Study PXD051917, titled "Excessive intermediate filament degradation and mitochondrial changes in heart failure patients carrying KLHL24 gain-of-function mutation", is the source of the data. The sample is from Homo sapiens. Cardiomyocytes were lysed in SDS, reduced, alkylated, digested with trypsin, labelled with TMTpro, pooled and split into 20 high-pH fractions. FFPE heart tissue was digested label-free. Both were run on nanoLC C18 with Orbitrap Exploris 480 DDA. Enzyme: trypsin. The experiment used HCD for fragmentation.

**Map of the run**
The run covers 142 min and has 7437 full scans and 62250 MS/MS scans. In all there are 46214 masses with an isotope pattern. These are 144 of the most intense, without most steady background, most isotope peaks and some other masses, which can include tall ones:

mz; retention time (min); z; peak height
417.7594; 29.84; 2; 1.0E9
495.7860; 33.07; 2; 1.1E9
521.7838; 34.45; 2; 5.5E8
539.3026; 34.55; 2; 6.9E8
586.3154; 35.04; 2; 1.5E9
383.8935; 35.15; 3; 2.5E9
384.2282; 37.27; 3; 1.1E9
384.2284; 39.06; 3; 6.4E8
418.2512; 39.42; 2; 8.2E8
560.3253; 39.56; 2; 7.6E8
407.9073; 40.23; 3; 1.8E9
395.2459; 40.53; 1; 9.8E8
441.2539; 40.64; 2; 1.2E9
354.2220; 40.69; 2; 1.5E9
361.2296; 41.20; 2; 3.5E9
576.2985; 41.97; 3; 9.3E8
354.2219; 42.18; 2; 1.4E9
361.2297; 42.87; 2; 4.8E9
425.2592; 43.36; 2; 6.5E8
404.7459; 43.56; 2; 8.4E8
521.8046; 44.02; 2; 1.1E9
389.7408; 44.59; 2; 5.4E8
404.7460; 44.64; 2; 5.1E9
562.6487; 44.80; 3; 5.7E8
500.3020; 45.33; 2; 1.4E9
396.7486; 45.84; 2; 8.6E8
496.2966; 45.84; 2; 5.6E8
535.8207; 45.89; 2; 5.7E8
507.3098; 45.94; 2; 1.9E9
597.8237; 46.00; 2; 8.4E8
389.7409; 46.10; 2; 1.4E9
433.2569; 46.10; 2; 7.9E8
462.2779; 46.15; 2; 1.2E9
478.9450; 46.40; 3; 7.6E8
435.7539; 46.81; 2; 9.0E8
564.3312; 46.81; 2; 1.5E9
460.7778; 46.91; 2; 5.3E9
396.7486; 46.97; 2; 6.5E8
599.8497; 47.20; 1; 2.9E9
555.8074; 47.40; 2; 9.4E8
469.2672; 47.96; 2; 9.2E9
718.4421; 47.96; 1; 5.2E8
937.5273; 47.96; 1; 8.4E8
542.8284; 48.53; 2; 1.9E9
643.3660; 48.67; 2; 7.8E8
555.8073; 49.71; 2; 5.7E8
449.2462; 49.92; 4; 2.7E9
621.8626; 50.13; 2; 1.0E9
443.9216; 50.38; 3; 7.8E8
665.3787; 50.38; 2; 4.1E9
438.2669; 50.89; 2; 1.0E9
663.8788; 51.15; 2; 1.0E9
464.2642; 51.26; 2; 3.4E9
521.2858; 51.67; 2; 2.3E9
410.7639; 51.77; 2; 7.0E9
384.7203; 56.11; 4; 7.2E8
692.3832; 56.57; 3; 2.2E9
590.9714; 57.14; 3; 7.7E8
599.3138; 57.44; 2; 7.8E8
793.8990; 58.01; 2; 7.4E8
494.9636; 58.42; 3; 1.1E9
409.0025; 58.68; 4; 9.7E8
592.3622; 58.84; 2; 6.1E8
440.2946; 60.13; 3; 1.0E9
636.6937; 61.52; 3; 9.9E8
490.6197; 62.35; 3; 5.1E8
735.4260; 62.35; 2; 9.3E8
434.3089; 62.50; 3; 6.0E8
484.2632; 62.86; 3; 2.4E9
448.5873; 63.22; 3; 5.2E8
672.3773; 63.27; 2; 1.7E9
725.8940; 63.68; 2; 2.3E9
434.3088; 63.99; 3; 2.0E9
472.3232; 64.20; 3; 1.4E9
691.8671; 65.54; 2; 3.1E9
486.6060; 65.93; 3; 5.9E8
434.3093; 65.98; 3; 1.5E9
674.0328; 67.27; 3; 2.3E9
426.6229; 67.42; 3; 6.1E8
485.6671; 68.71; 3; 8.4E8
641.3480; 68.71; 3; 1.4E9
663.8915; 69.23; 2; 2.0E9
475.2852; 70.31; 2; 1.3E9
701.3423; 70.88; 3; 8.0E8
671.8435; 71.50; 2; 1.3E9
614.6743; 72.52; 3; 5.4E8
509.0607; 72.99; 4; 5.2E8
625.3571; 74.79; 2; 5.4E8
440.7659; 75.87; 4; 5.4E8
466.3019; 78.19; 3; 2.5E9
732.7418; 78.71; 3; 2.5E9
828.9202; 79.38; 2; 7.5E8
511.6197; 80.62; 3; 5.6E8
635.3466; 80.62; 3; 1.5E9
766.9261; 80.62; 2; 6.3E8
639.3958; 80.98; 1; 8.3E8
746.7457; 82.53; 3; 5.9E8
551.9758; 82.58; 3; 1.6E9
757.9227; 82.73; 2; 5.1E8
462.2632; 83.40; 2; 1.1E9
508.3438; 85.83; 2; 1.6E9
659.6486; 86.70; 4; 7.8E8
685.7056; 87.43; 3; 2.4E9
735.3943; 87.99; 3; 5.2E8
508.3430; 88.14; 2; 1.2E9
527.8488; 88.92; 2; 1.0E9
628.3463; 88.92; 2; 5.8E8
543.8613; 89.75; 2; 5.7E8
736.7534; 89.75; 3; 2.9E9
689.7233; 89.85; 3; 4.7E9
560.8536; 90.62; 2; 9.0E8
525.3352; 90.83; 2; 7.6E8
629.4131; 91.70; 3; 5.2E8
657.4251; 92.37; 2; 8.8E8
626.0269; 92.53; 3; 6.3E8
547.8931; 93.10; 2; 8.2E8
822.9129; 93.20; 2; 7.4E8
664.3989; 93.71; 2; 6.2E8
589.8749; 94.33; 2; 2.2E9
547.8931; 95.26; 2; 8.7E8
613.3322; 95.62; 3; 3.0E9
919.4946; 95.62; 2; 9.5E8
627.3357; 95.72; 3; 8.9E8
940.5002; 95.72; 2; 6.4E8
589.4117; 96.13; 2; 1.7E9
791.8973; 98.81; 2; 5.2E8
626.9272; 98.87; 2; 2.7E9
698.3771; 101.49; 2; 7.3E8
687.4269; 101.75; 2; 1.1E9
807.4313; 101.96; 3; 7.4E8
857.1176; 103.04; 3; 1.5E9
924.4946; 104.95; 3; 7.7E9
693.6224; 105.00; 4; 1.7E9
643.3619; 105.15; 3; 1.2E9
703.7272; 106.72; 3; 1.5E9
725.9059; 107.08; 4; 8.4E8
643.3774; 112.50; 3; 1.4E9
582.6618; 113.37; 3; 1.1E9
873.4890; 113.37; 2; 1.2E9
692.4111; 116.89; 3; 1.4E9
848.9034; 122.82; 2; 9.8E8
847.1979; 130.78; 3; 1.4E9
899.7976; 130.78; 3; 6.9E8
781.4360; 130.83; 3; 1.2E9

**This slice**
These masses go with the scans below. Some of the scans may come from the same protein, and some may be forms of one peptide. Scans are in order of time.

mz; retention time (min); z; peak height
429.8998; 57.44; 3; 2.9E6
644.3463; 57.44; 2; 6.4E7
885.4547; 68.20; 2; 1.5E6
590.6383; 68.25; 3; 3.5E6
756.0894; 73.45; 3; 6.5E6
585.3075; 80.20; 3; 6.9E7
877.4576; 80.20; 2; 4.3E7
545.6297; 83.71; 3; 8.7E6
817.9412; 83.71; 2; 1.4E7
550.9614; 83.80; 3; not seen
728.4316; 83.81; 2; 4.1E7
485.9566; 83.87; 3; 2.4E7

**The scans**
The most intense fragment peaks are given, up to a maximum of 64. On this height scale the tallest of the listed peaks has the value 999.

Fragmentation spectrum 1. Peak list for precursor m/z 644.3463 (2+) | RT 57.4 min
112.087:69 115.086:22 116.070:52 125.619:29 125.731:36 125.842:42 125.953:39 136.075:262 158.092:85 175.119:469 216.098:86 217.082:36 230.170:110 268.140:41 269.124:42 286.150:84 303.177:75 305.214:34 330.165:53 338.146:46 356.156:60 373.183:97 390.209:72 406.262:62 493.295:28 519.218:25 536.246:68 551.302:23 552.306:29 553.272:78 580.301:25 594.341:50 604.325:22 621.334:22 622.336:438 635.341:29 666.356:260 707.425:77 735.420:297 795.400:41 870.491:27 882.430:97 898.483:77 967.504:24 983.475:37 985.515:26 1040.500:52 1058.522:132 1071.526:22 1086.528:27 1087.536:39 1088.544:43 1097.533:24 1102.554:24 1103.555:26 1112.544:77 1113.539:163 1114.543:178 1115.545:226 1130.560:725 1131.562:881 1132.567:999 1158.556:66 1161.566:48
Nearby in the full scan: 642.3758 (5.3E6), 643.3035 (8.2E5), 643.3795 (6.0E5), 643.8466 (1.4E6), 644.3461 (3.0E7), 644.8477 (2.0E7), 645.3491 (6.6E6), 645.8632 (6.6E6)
Best candidate: [TMTpro]-TSEIYSQR
Conf.: secure, 99%
Source protein: Nebulette (NEBL, O76041)
Ion assignments: 112.087 R-NH3 immonium; 136.075 Y immonium; 158.092 y1-NH3; 175.119 y1; 286.150 y2-NH3; 303.177 y2; 305.214 tag ion; 330.165 int SEI; 373.183 y3-NH3; 390.209 y3; 406.262 b1; 493.295 b2; 536.246 y4-NH3; 553.272 y4; 594.341 a3; 604.325 b3-H2O; 622.336 b3; 635.341 parent-H2O^2+; 666.356 y5; 707.425 a4; 735.420 b4; 795.400 y6; 870.491 a5; 882.430 y7; 898.483 b5; 967.504 b6-H2O; 985.515 b6

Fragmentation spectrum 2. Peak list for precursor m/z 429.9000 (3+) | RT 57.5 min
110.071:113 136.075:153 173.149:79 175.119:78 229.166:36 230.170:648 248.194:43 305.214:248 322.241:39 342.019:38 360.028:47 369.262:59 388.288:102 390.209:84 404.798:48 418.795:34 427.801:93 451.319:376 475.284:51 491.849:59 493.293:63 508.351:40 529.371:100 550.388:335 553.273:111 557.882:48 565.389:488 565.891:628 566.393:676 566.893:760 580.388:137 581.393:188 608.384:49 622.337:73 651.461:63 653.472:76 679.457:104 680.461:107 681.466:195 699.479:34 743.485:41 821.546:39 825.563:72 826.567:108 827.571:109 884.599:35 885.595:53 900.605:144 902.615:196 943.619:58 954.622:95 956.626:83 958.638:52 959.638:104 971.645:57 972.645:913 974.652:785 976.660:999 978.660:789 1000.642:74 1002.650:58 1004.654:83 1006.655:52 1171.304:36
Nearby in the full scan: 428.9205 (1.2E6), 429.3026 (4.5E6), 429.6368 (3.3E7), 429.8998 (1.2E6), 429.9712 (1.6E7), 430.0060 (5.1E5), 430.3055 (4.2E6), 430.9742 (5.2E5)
Same neutral mass as scan 1, at another charge and at about the same time. Recurring here: that scan's b2, b3, y1, y3 and y4.
Best candidate: [TMTpro]-TSEIYSQR
Conf.: probable, 90%
Source protein: Nebulette (NEBL, O76041)
Ion assignments: 136.075 Y immonium; 175.119 y1; 305.214 tag ion; 390.209 y3; 475.284 b2-H2O; 493.293 b2; 553.273 y4; 622.337 b3

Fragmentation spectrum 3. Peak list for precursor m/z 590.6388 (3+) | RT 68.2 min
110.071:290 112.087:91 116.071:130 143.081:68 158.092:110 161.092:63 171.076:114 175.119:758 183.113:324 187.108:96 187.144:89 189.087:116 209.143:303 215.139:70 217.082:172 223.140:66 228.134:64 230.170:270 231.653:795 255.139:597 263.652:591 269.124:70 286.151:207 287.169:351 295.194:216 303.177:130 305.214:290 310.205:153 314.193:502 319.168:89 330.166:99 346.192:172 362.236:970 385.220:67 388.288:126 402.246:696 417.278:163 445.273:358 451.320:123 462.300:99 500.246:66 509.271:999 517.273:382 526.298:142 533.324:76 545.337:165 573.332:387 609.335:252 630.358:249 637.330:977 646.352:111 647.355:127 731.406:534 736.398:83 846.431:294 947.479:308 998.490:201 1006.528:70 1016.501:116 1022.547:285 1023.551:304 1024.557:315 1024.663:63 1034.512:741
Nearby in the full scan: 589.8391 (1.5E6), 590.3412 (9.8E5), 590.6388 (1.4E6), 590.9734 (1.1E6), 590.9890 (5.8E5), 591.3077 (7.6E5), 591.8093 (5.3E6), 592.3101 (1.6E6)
Best candidate: [TMTpro]-GM[Oxidation]QVSTDTLDVQR
Conf.: secure, 99%
Source protein: Nebulette (NEBL, O76041)
Ion assignments: 112.087 R-NH3 immonium; 158.092 y1-NH3; 161.092 int ST-CO; 171.076 int ST-H2O; 175.119 y1; 187.108 int VS; 187.144 int TL-CO; 189.087 int ST; 215.139 int TL; 217.082 int TD; 228.134 int QV; 286.151 y2-NH3; 303.177 y2; 305.214 tag ion; 330.166 int DTL; 362.236 b1; 385.220 y3-NH3; 402.246 y3; 445.273 b2-CH4SO; 500.246 y4-NH3; 509.271 b2; 517.273 y4; 573.332 b3-CH4SO; 609.335 a3; 630.358 y5; 637.330 b3; 731.406 y6; 736.398 b4; 846.431 y7; 947.479 y8; 1016.501 y9-H2O; 1034.512 y9

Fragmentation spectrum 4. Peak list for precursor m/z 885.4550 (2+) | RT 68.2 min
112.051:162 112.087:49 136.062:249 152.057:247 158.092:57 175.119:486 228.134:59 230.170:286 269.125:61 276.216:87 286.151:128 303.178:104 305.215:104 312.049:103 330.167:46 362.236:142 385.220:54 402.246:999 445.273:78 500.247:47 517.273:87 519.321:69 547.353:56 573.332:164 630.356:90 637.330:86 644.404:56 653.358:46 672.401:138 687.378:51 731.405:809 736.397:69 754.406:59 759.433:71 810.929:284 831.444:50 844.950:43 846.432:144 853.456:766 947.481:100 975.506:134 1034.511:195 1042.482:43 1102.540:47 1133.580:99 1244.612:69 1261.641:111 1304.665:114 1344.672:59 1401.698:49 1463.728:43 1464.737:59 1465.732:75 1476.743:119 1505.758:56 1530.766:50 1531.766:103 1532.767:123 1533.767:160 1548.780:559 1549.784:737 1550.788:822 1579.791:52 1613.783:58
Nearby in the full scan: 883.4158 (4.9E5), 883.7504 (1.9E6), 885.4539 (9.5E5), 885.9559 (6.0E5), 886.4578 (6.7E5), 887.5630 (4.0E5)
The same neutral mass as scan 3, at another charge and at about the same time. Recurring here: scan 3's y2, y3, y4, y5, y6, y7, y8 and y9.
Best candidate: [TMTpro]-GM[Oxidation]QVSTDTLDVQR
Conf.: secure, 99%
Source protein: Nebulette (NEBL, O76041)
Ion assignments: 112.087 R-NH3 immonium; 158.092 y1-NH3; 175.119 y1; 286.151 y2-NH3; 303.178 y2; 305.215 tag ion; 330.167 int DTL; 362.236 b1; 385.220 y3-NH3; 402.246 y3; 445.273 b2-CH4SO; 500.247 y4-NH3; 517.273 y4; 573.332 b3-CH4SO; 630.356 y5; 637.330 b3; 672.401 b4-CH4SO; 731.405 y6; 736.397 b4; 759.433 b5-CH4SO; 846.432 y7; 853.456 parent-CH4SO^2+; 947.481 y8; 975.506 b7-CH4SO; 1034.511 y9; 1133.580 y10; 1244.612 y11-NH3; 1261.641 y11; 1304.665 b10-CH4SO; 1344.672 y12-CH4SO

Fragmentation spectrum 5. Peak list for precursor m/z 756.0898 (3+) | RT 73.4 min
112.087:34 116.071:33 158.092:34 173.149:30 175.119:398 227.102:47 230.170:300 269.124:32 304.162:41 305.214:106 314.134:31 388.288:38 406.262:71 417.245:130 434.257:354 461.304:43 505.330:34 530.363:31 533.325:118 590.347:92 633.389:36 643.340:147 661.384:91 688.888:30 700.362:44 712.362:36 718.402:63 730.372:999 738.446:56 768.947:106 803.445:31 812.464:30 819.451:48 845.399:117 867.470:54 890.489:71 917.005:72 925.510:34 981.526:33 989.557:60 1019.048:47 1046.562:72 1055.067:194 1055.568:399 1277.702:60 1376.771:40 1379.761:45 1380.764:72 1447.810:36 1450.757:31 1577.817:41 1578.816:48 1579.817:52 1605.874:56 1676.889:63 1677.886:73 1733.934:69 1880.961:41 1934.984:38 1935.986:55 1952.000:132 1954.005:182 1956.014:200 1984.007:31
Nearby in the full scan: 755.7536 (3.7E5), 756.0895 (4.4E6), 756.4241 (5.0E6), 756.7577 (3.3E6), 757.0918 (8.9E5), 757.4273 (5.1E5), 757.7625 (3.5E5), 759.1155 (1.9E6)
Best candidate: [TMTpro]-EVGAGTAVK[TMTpro]DSPEIER
Conf.: secure, 99%
Source protein: Nebulette (NEBL, O76041)
Ion assignments: 112.087 R-NH3 immonium; 158.092 y1-NH3; 175.119 y1; 227.102 int PE; 304.162 y2; 305.214 tag ion; 314.134 int SPE; 406.262 a1; 417.245 y3; 434.257 b1; 505.330 a2; 533.325 b2; 590.347 b3; 633.389 a4; 643.340 y5; 661.384 b4; 688.888 y9^2+; 712.362 y6-H2O; 718.402 b5; 730.372 y6; 768.947 b10^2+; 803.445 y12^2+; 812.464 b11^2+; 819.451 b6; 845.399 y7; 867.470 y14^2+; 890.489 b7; 917.005 y15^2+; 925.510 b13^2+; 989.557 b8; 1277.702 y8; 1376.771 y9; 1447.810 y10; 1605.874 y12; 1733.934 y14

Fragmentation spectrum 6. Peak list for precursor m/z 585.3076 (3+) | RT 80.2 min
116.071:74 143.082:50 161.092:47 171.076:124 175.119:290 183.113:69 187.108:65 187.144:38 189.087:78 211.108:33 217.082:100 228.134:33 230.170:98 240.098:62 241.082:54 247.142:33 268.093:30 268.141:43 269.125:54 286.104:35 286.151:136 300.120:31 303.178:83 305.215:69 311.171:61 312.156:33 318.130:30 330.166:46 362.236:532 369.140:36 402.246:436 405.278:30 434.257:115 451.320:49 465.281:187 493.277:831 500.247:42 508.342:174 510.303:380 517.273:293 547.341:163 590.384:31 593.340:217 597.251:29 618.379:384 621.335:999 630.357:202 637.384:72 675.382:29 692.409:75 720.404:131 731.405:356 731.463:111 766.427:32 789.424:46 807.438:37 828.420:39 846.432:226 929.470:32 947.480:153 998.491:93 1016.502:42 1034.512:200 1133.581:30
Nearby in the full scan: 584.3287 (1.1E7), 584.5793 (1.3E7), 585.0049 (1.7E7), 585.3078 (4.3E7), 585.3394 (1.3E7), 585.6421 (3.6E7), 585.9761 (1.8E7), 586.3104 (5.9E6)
Relative to scan 3, the neutral mass is about 15.99 Da lighter. Recurring here: scan 3's y2, y3, y4, y5, y6, y7, y8 and y9. Shifted by that mass: scan 3's b2 to 493.277, b3 to 621.335, b4 to 720.404.
Best candidate: [TMTpro]-GMQVSTDTLDVQR
Conf.: secure, 99%
Source protein: Nebulette (NEBL, O76041)
Ion assignments: 161.092 int ST-CO; 171.076 int ST-H2O; 175.119 y1; 187.108 int VS; 189.087 int ST; 217.082 int TD; 228.134 int QV; 286.151 y2-NH3; 300.120 int TDT-H2O; 303.178 y2; 305.215 tag ion; 312.156 int DTL-H2O; 318.130 int TDT; 330.166 int DTL; 362.236 b1; 402.246 y3; 465.281 a2; 493.277 b2; 500.247 y4-NH3; 517.273 y4; 593.340 a3; 621.335 b3; 630.357 y5; 692.409 a4; 720.404 b4; 731.405 y6; 789.424 b5-H2O; 807.438 b5; 828.420 y7-H2O; 846.432 y7; 929.470 y8-H2O; 947.480 y8; 1016.502 y9-H2O; 1034.512 y9; 1133.581 y10
Likely co-fragmented peptide: [TMTpro]-ELALQQEEGK[TMTpro]/3 at m/z 585.00, with 451.320 y1; 508.342 y2; 547.341 b2; 618.379 b3; 637.384 y3; 731.463 b4; 766.427 y4

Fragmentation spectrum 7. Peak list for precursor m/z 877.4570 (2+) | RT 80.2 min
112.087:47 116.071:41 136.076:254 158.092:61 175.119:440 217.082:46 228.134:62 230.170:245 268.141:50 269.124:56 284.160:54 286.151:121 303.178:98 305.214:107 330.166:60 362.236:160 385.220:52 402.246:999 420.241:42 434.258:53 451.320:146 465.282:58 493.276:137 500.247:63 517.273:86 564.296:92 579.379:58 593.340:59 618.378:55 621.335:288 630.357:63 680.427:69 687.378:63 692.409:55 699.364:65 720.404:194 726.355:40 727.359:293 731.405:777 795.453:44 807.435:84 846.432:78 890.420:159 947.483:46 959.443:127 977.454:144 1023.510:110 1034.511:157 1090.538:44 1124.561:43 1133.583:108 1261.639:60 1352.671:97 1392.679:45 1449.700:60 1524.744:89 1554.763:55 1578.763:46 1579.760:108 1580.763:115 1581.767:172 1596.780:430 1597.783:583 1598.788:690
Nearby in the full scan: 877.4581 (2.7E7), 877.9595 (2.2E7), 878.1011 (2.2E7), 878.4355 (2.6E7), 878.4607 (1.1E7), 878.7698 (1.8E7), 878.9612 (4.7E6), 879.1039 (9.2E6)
Same neutral mass as scan 6, in a different charge state and at about the same time. Shared peaks include scan 6's y3, y4, y5, y6, y7, y8, y9 and y10.
Best candidate: [TMTpro]-GMQVSTDTLDVQR
Conf.: secure, 99%
Source protein: Nebulette (NEBL, O76041)
Ion assignments: 112.087 R-NH3 immonium; 158.092 y1-NH3; 175.119 y1; 217.082 int TD; 228.134 int QV; 286.151 y2-NH3; 303.178 y2; 305.214 tag ion; 330.166 int DTL; 362.236 b1; 385.220 y3-NH3; 402.246 y3; 465.282 a2; 493.276 b2; 500.247 y4-NH3; 517.273 y4; 593.340 a3; 621.335 b3; 630.357 y5; 692.409 a4; 720.404 b4; 731.405 y6; 807.435 b5; 846.432 y7; 947.483 y8; 1023.510 b7; 1034.511 y9; 1124.561 b8; 1133.583 y10; 1261.639 y11; 1352.671 b10; 1392.679 y12
Likely co-fragmented peptide: [TMTpro]-DSGYYSLTAENSSGTDTQK[TMTpro]/3 at m/z 878.10, with 451.320 y1; 564.296 b3; 579.379 y2; 680.427 y3; 727.359 b4; 795.453 y4; 890.420 b5; 977.454 b6; 1090.538 b7

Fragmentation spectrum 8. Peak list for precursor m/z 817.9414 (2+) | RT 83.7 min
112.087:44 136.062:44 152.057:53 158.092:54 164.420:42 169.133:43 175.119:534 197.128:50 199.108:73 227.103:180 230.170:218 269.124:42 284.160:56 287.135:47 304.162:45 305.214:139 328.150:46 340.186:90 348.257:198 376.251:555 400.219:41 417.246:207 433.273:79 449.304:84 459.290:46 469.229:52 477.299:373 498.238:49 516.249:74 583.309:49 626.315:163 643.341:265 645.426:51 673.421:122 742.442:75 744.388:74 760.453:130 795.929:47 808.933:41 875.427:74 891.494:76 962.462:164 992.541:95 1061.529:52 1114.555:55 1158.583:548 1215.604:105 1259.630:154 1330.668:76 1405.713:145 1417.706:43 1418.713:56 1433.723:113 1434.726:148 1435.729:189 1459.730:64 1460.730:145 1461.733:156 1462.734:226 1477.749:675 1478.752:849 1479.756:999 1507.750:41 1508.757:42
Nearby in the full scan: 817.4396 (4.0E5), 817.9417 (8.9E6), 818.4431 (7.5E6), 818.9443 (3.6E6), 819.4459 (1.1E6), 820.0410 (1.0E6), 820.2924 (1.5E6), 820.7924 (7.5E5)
Best candidate: [TMTpro]-ATPVSMTPEIER
Conf.: secure, 99%
Source protein: Nebulette (NEBL, O76041)
Ion assignments: 112.087 R-NH3 immonium; 158.092 y1-NH3; 169.133 int PV-CO; 175.119 y1; 197.128 int PV; 199.108 int TP; 227.103 int PE; 284.160 int PVS; 287.135 y2-NH3; 304.162 y2; 305.214 tag ion; 328.150 int TPE; 340.186 int PEI; 348.257 a1; 376.251 b1; 400.219 y3-NH3; 417.246 y3; 449.304 a2; 459.290 b2-H2O; 469.229 int PEIE; 477.299 b2; 516.249 int PVSMT; 626.315 y5-NH3; 643.341 y5; 645.426 a4; 673.421 b4; 742.442 b5-H2O; 744.388 y6; 760.453 b5; 808.933 parent-H2O^2+; 875.427 y7; 891.494 b6; 962.462 y8; 992.541 b7; 1061.529 y9; 1158.583 y10; 1259.630 y11

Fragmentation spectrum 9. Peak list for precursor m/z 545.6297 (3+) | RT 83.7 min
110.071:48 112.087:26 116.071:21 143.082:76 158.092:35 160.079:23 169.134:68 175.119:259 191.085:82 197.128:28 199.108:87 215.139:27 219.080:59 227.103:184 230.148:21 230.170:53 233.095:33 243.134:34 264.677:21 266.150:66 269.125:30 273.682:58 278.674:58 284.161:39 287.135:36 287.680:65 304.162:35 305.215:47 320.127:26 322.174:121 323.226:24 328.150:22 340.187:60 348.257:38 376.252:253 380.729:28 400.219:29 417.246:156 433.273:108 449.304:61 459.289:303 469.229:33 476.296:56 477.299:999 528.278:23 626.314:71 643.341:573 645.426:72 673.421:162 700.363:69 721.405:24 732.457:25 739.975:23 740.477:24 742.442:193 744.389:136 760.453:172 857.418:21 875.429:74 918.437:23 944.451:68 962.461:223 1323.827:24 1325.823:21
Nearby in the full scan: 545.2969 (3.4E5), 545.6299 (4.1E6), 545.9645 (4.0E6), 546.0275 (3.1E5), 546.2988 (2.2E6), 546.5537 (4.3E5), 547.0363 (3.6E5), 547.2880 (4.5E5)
The same neutral mass as scan 8, at another charge and at about the same time. Recurring here: that scan's b5, y1, y2, y3, y5, y6, y7 and y8.
Best candidate: [TMTpro]-ATPVSMTPEIER
Conf.: secure, 99%
Source protein: Nebulette (NEBL, O76041)
Ion assignments: 112.087 R-NH3 immonium; 158.092 y1-NH3; 169.134 int PV-CO; 175.119 y1; 191.085 int SM-CO; 197.128 int PV; 199.108 int TP; 215.139 int EI-CO; 219.080 int SM; 227.103 int PE; 233.095 int MT; 243.134 int EI; 266.150 int PVS-H2O; 284.161 int PVS; 287.135 y2-NH3; 304.162 y2; 305.215 tag ion; 320.127 int SMT; 322.174 y5^2+; 328.150 int TPE; 340.187 int PEI; 348.257 a1; 376.252 b1; 400.219 y3-NH3; 417.246 y3; 449.304 a2; 459.289 b2-H2O; 469.229 int PEIE; 477.299 b2; 528.278 y4-H2O; 626.314 y5-NH3; 643.341 y5; 645.426 a4; 673.421 b4; 732.457 a5; 742.442 b5-H2O; 744.389 y6; 760.453 b5; 857.418 y7-H2O; 875.429 y7; 944.451 y8-H2O; 962.461 y8

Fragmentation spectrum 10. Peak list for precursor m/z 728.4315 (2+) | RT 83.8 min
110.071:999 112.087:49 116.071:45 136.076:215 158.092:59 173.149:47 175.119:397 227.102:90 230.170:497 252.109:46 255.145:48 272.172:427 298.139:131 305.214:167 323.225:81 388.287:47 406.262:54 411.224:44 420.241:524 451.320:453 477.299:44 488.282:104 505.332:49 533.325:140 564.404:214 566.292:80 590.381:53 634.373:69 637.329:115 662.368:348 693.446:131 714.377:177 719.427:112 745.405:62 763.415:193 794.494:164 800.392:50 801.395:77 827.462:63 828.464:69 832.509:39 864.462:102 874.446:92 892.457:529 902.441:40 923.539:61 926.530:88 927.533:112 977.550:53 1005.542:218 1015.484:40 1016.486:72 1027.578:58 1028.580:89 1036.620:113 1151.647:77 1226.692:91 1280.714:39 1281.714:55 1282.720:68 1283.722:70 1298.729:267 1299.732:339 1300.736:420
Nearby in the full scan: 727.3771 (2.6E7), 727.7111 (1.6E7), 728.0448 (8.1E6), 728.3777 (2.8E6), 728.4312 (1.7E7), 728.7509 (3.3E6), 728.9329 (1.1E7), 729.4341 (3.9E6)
Best candidate: [TMTpro]-DLETEIK[TMTpro]
Conf.: probable, 90%
Other candidates: [TMTpro]-DLETELK[TMTpro] [outside chance, 5%]
These differ only by I and L, which have the same mass.
Source protein: Nebulette (NEBL, O76041) (or a close relative)
Ion assignments (best match): 305.214 tag ion; 420.241 b1; 451.320 y1; 505.332 a2; 533.325 b2; 564.404 y2; 634.373 a3; 662.368 b3; 693.446 y3; 719.427 parent-H2O^2+; 745.405 b4-H2O; 763.415 b4; 794.494 y4; 864.462 a5; 874.446 b5-H2O; 892.457 b5; 923.539 y5; 977.550 a6; 1005.542 b6; 1036.620 y6
Likely co-fragmented peptide: [TMTpro]-TC[Carbamidomethyl]AYTNHTVLPEALER/3 at m/z 727.04, with 175.119 y1; 488.282 y4; 566.292 b2; 637.329 b3; 714.377 y6; 800.392 b4; 827.462 y7; 926.530 y8; 1015.484 b6; 1027.578 y9

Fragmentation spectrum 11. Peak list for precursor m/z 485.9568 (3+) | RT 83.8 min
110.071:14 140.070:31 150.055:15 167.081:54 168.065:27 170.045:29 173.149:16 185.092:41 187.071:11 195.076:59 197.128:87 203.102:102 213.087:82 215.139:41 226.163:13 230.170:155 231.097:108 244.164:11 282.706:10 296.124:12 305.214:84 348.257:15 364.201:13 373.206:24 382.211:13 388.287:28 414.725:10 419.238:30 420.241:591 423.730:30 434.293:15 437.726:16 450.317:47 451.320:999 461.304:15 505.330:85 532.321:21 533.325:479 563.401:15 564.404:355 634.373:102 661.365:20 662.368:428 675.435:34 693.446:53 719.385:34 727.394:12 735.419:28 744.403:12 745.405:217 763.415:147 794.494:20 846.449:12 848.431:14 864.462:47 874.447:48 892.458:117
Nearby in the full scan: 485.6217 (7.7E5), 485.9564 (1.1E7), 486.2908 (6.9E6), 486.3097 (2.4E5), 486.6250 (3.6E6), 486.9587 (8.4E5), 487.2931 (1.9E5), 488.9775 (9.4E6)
Same neutral mass as scan 10, in a different charge state and at about the same time. The peaks in common include scan 10's b2, b3, b4, b5, y1, y2, y3 and y4.
Best candidate: [TMTpro]-DLETEIK[TMTpro]
Conf.: probable, 90%
Other candidates: [TMTpro]-DLETELK[TMTpro] [outside chance, 5%]
These differ only by I and L, which have the same mass.
Source protein: Nebulette (NEBL, O76041) (or a close relative)
Ion assignments (best match): 203.102 int ET-CO; 213.087 int ET-H2O; 226.163 y1^2+; 231.097 int ET; 282.706 y2^2+; 305.214 tag ion; 420.241 b1; 434.293 y1-NH3; 451.320 y1; 505.330 a2; 533.325 b2; 564.404 y2; 634.373 a3; 662.368 b3; 675.435 y3-H2O; 693.446 y3; 735.419 a4; 745.405 b4-H2O; 763.415 b4; 794.494 y4; 864.462 a5; 874.447 b5-H2O; 892.458 b5

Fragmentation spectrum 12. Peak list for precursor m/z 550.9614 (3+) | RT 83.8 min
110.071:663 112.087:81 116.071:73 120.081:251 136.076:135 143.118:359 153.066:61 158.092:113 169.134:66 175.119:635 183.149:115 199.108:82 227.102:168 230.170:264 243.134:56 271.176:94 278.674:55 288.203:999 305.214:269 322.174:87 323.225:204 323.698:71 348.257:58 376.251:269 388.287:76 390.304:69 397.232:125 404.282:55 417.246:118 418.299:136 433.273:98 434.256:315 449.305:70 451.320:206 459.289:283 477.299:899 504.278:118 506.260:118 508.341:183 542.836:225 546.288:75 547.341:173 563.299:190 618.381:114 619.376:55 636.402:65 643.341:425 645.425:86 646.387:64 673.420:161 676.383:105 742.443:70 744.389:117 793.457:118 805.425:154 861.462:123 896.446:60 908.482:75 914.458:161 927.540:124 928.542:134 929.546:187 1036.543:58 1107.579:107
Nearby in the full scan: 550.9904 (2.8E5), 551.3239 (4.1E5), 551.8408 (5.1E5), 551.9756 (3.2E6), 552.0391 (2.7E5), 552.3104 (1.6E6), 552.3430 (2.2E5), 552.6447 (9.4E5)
Relative to scan 8, this peptide measures about 15.99 Da heavier. Recurring here: scan 8's b1, b2, b4, y1, y3, y5 and y6.
Best candidate: [TMTpro]-ATPVSM[Oxidation]TPEIER
Conf.: probable, 95%
Source protein: Nebulette (NEBL, O76041)
Ion assignments: 112.087 R-NH3 immonium; 158.092 y1-NH3; 175.119 y1; 305.214 tag ion; 322.174 y5^2+; 348.257 a1; 376.251 b1; 417.246 y3; 449.305 a2; 459.289 b2-H2O; 477.299 b2; 546.288 y4; 643.341 y5; 645.425 a4; 673.420 b4; 742.443 b5-H2O; 744.389 y6; 914.458 y8-CH4SO

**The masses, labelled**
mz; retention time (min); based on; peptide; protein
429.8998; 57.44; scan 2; [TMTpro]-TSEIYSQR; NEBL
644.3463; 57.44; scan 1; [TMTpro]-TSEIYSQR; NEBL
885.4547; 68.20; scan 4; [TMTpro]-GM[Oxidation]QVSTDTLDVQR; NEBL
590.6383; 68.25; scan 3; [TMTpro]-GM[Oxidation]QVSTDTLDVQR; NEBL
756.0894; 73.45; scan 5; [TMTpro]-EVGAGTAVK[TMTpro]DSPEIER; NEBL
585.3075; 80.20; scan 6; [TMTpro]-GMQVSTDTLDVQR; NEBL
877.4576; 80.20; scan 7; [TMTpro]-GMQVSTDTLDVQR; NEBL
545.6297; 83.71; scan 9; [TMTpro]-ATPVSMTPEIER; NEBL
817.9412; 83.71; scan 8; [TMTpro]-ATPVSMTPEIER; NEBL
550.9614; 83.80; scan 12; [TMTpro]-ATPVSM[Oxidation]TPEIER; NEBL
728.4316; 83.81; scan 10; [TMTpro]-DLETEIK[TMTpro]; NEBL (or a close relative)
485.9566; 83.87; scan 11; [TMTpro]-DLETEIK[TMTpro]; NEBL (or a close relative)

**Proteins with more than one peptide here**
- Scans 1, 2, 3, 4, 5, 6, 7, 8, 9, 10, 11 and 12: 5 peptides of Nebulette (NEBL, O76041). These scans cover residues 489-495, 498-510, 551-558, 598-613 and 664-675 of its 1014 residues. 1 of the peptides could also come from a close relative.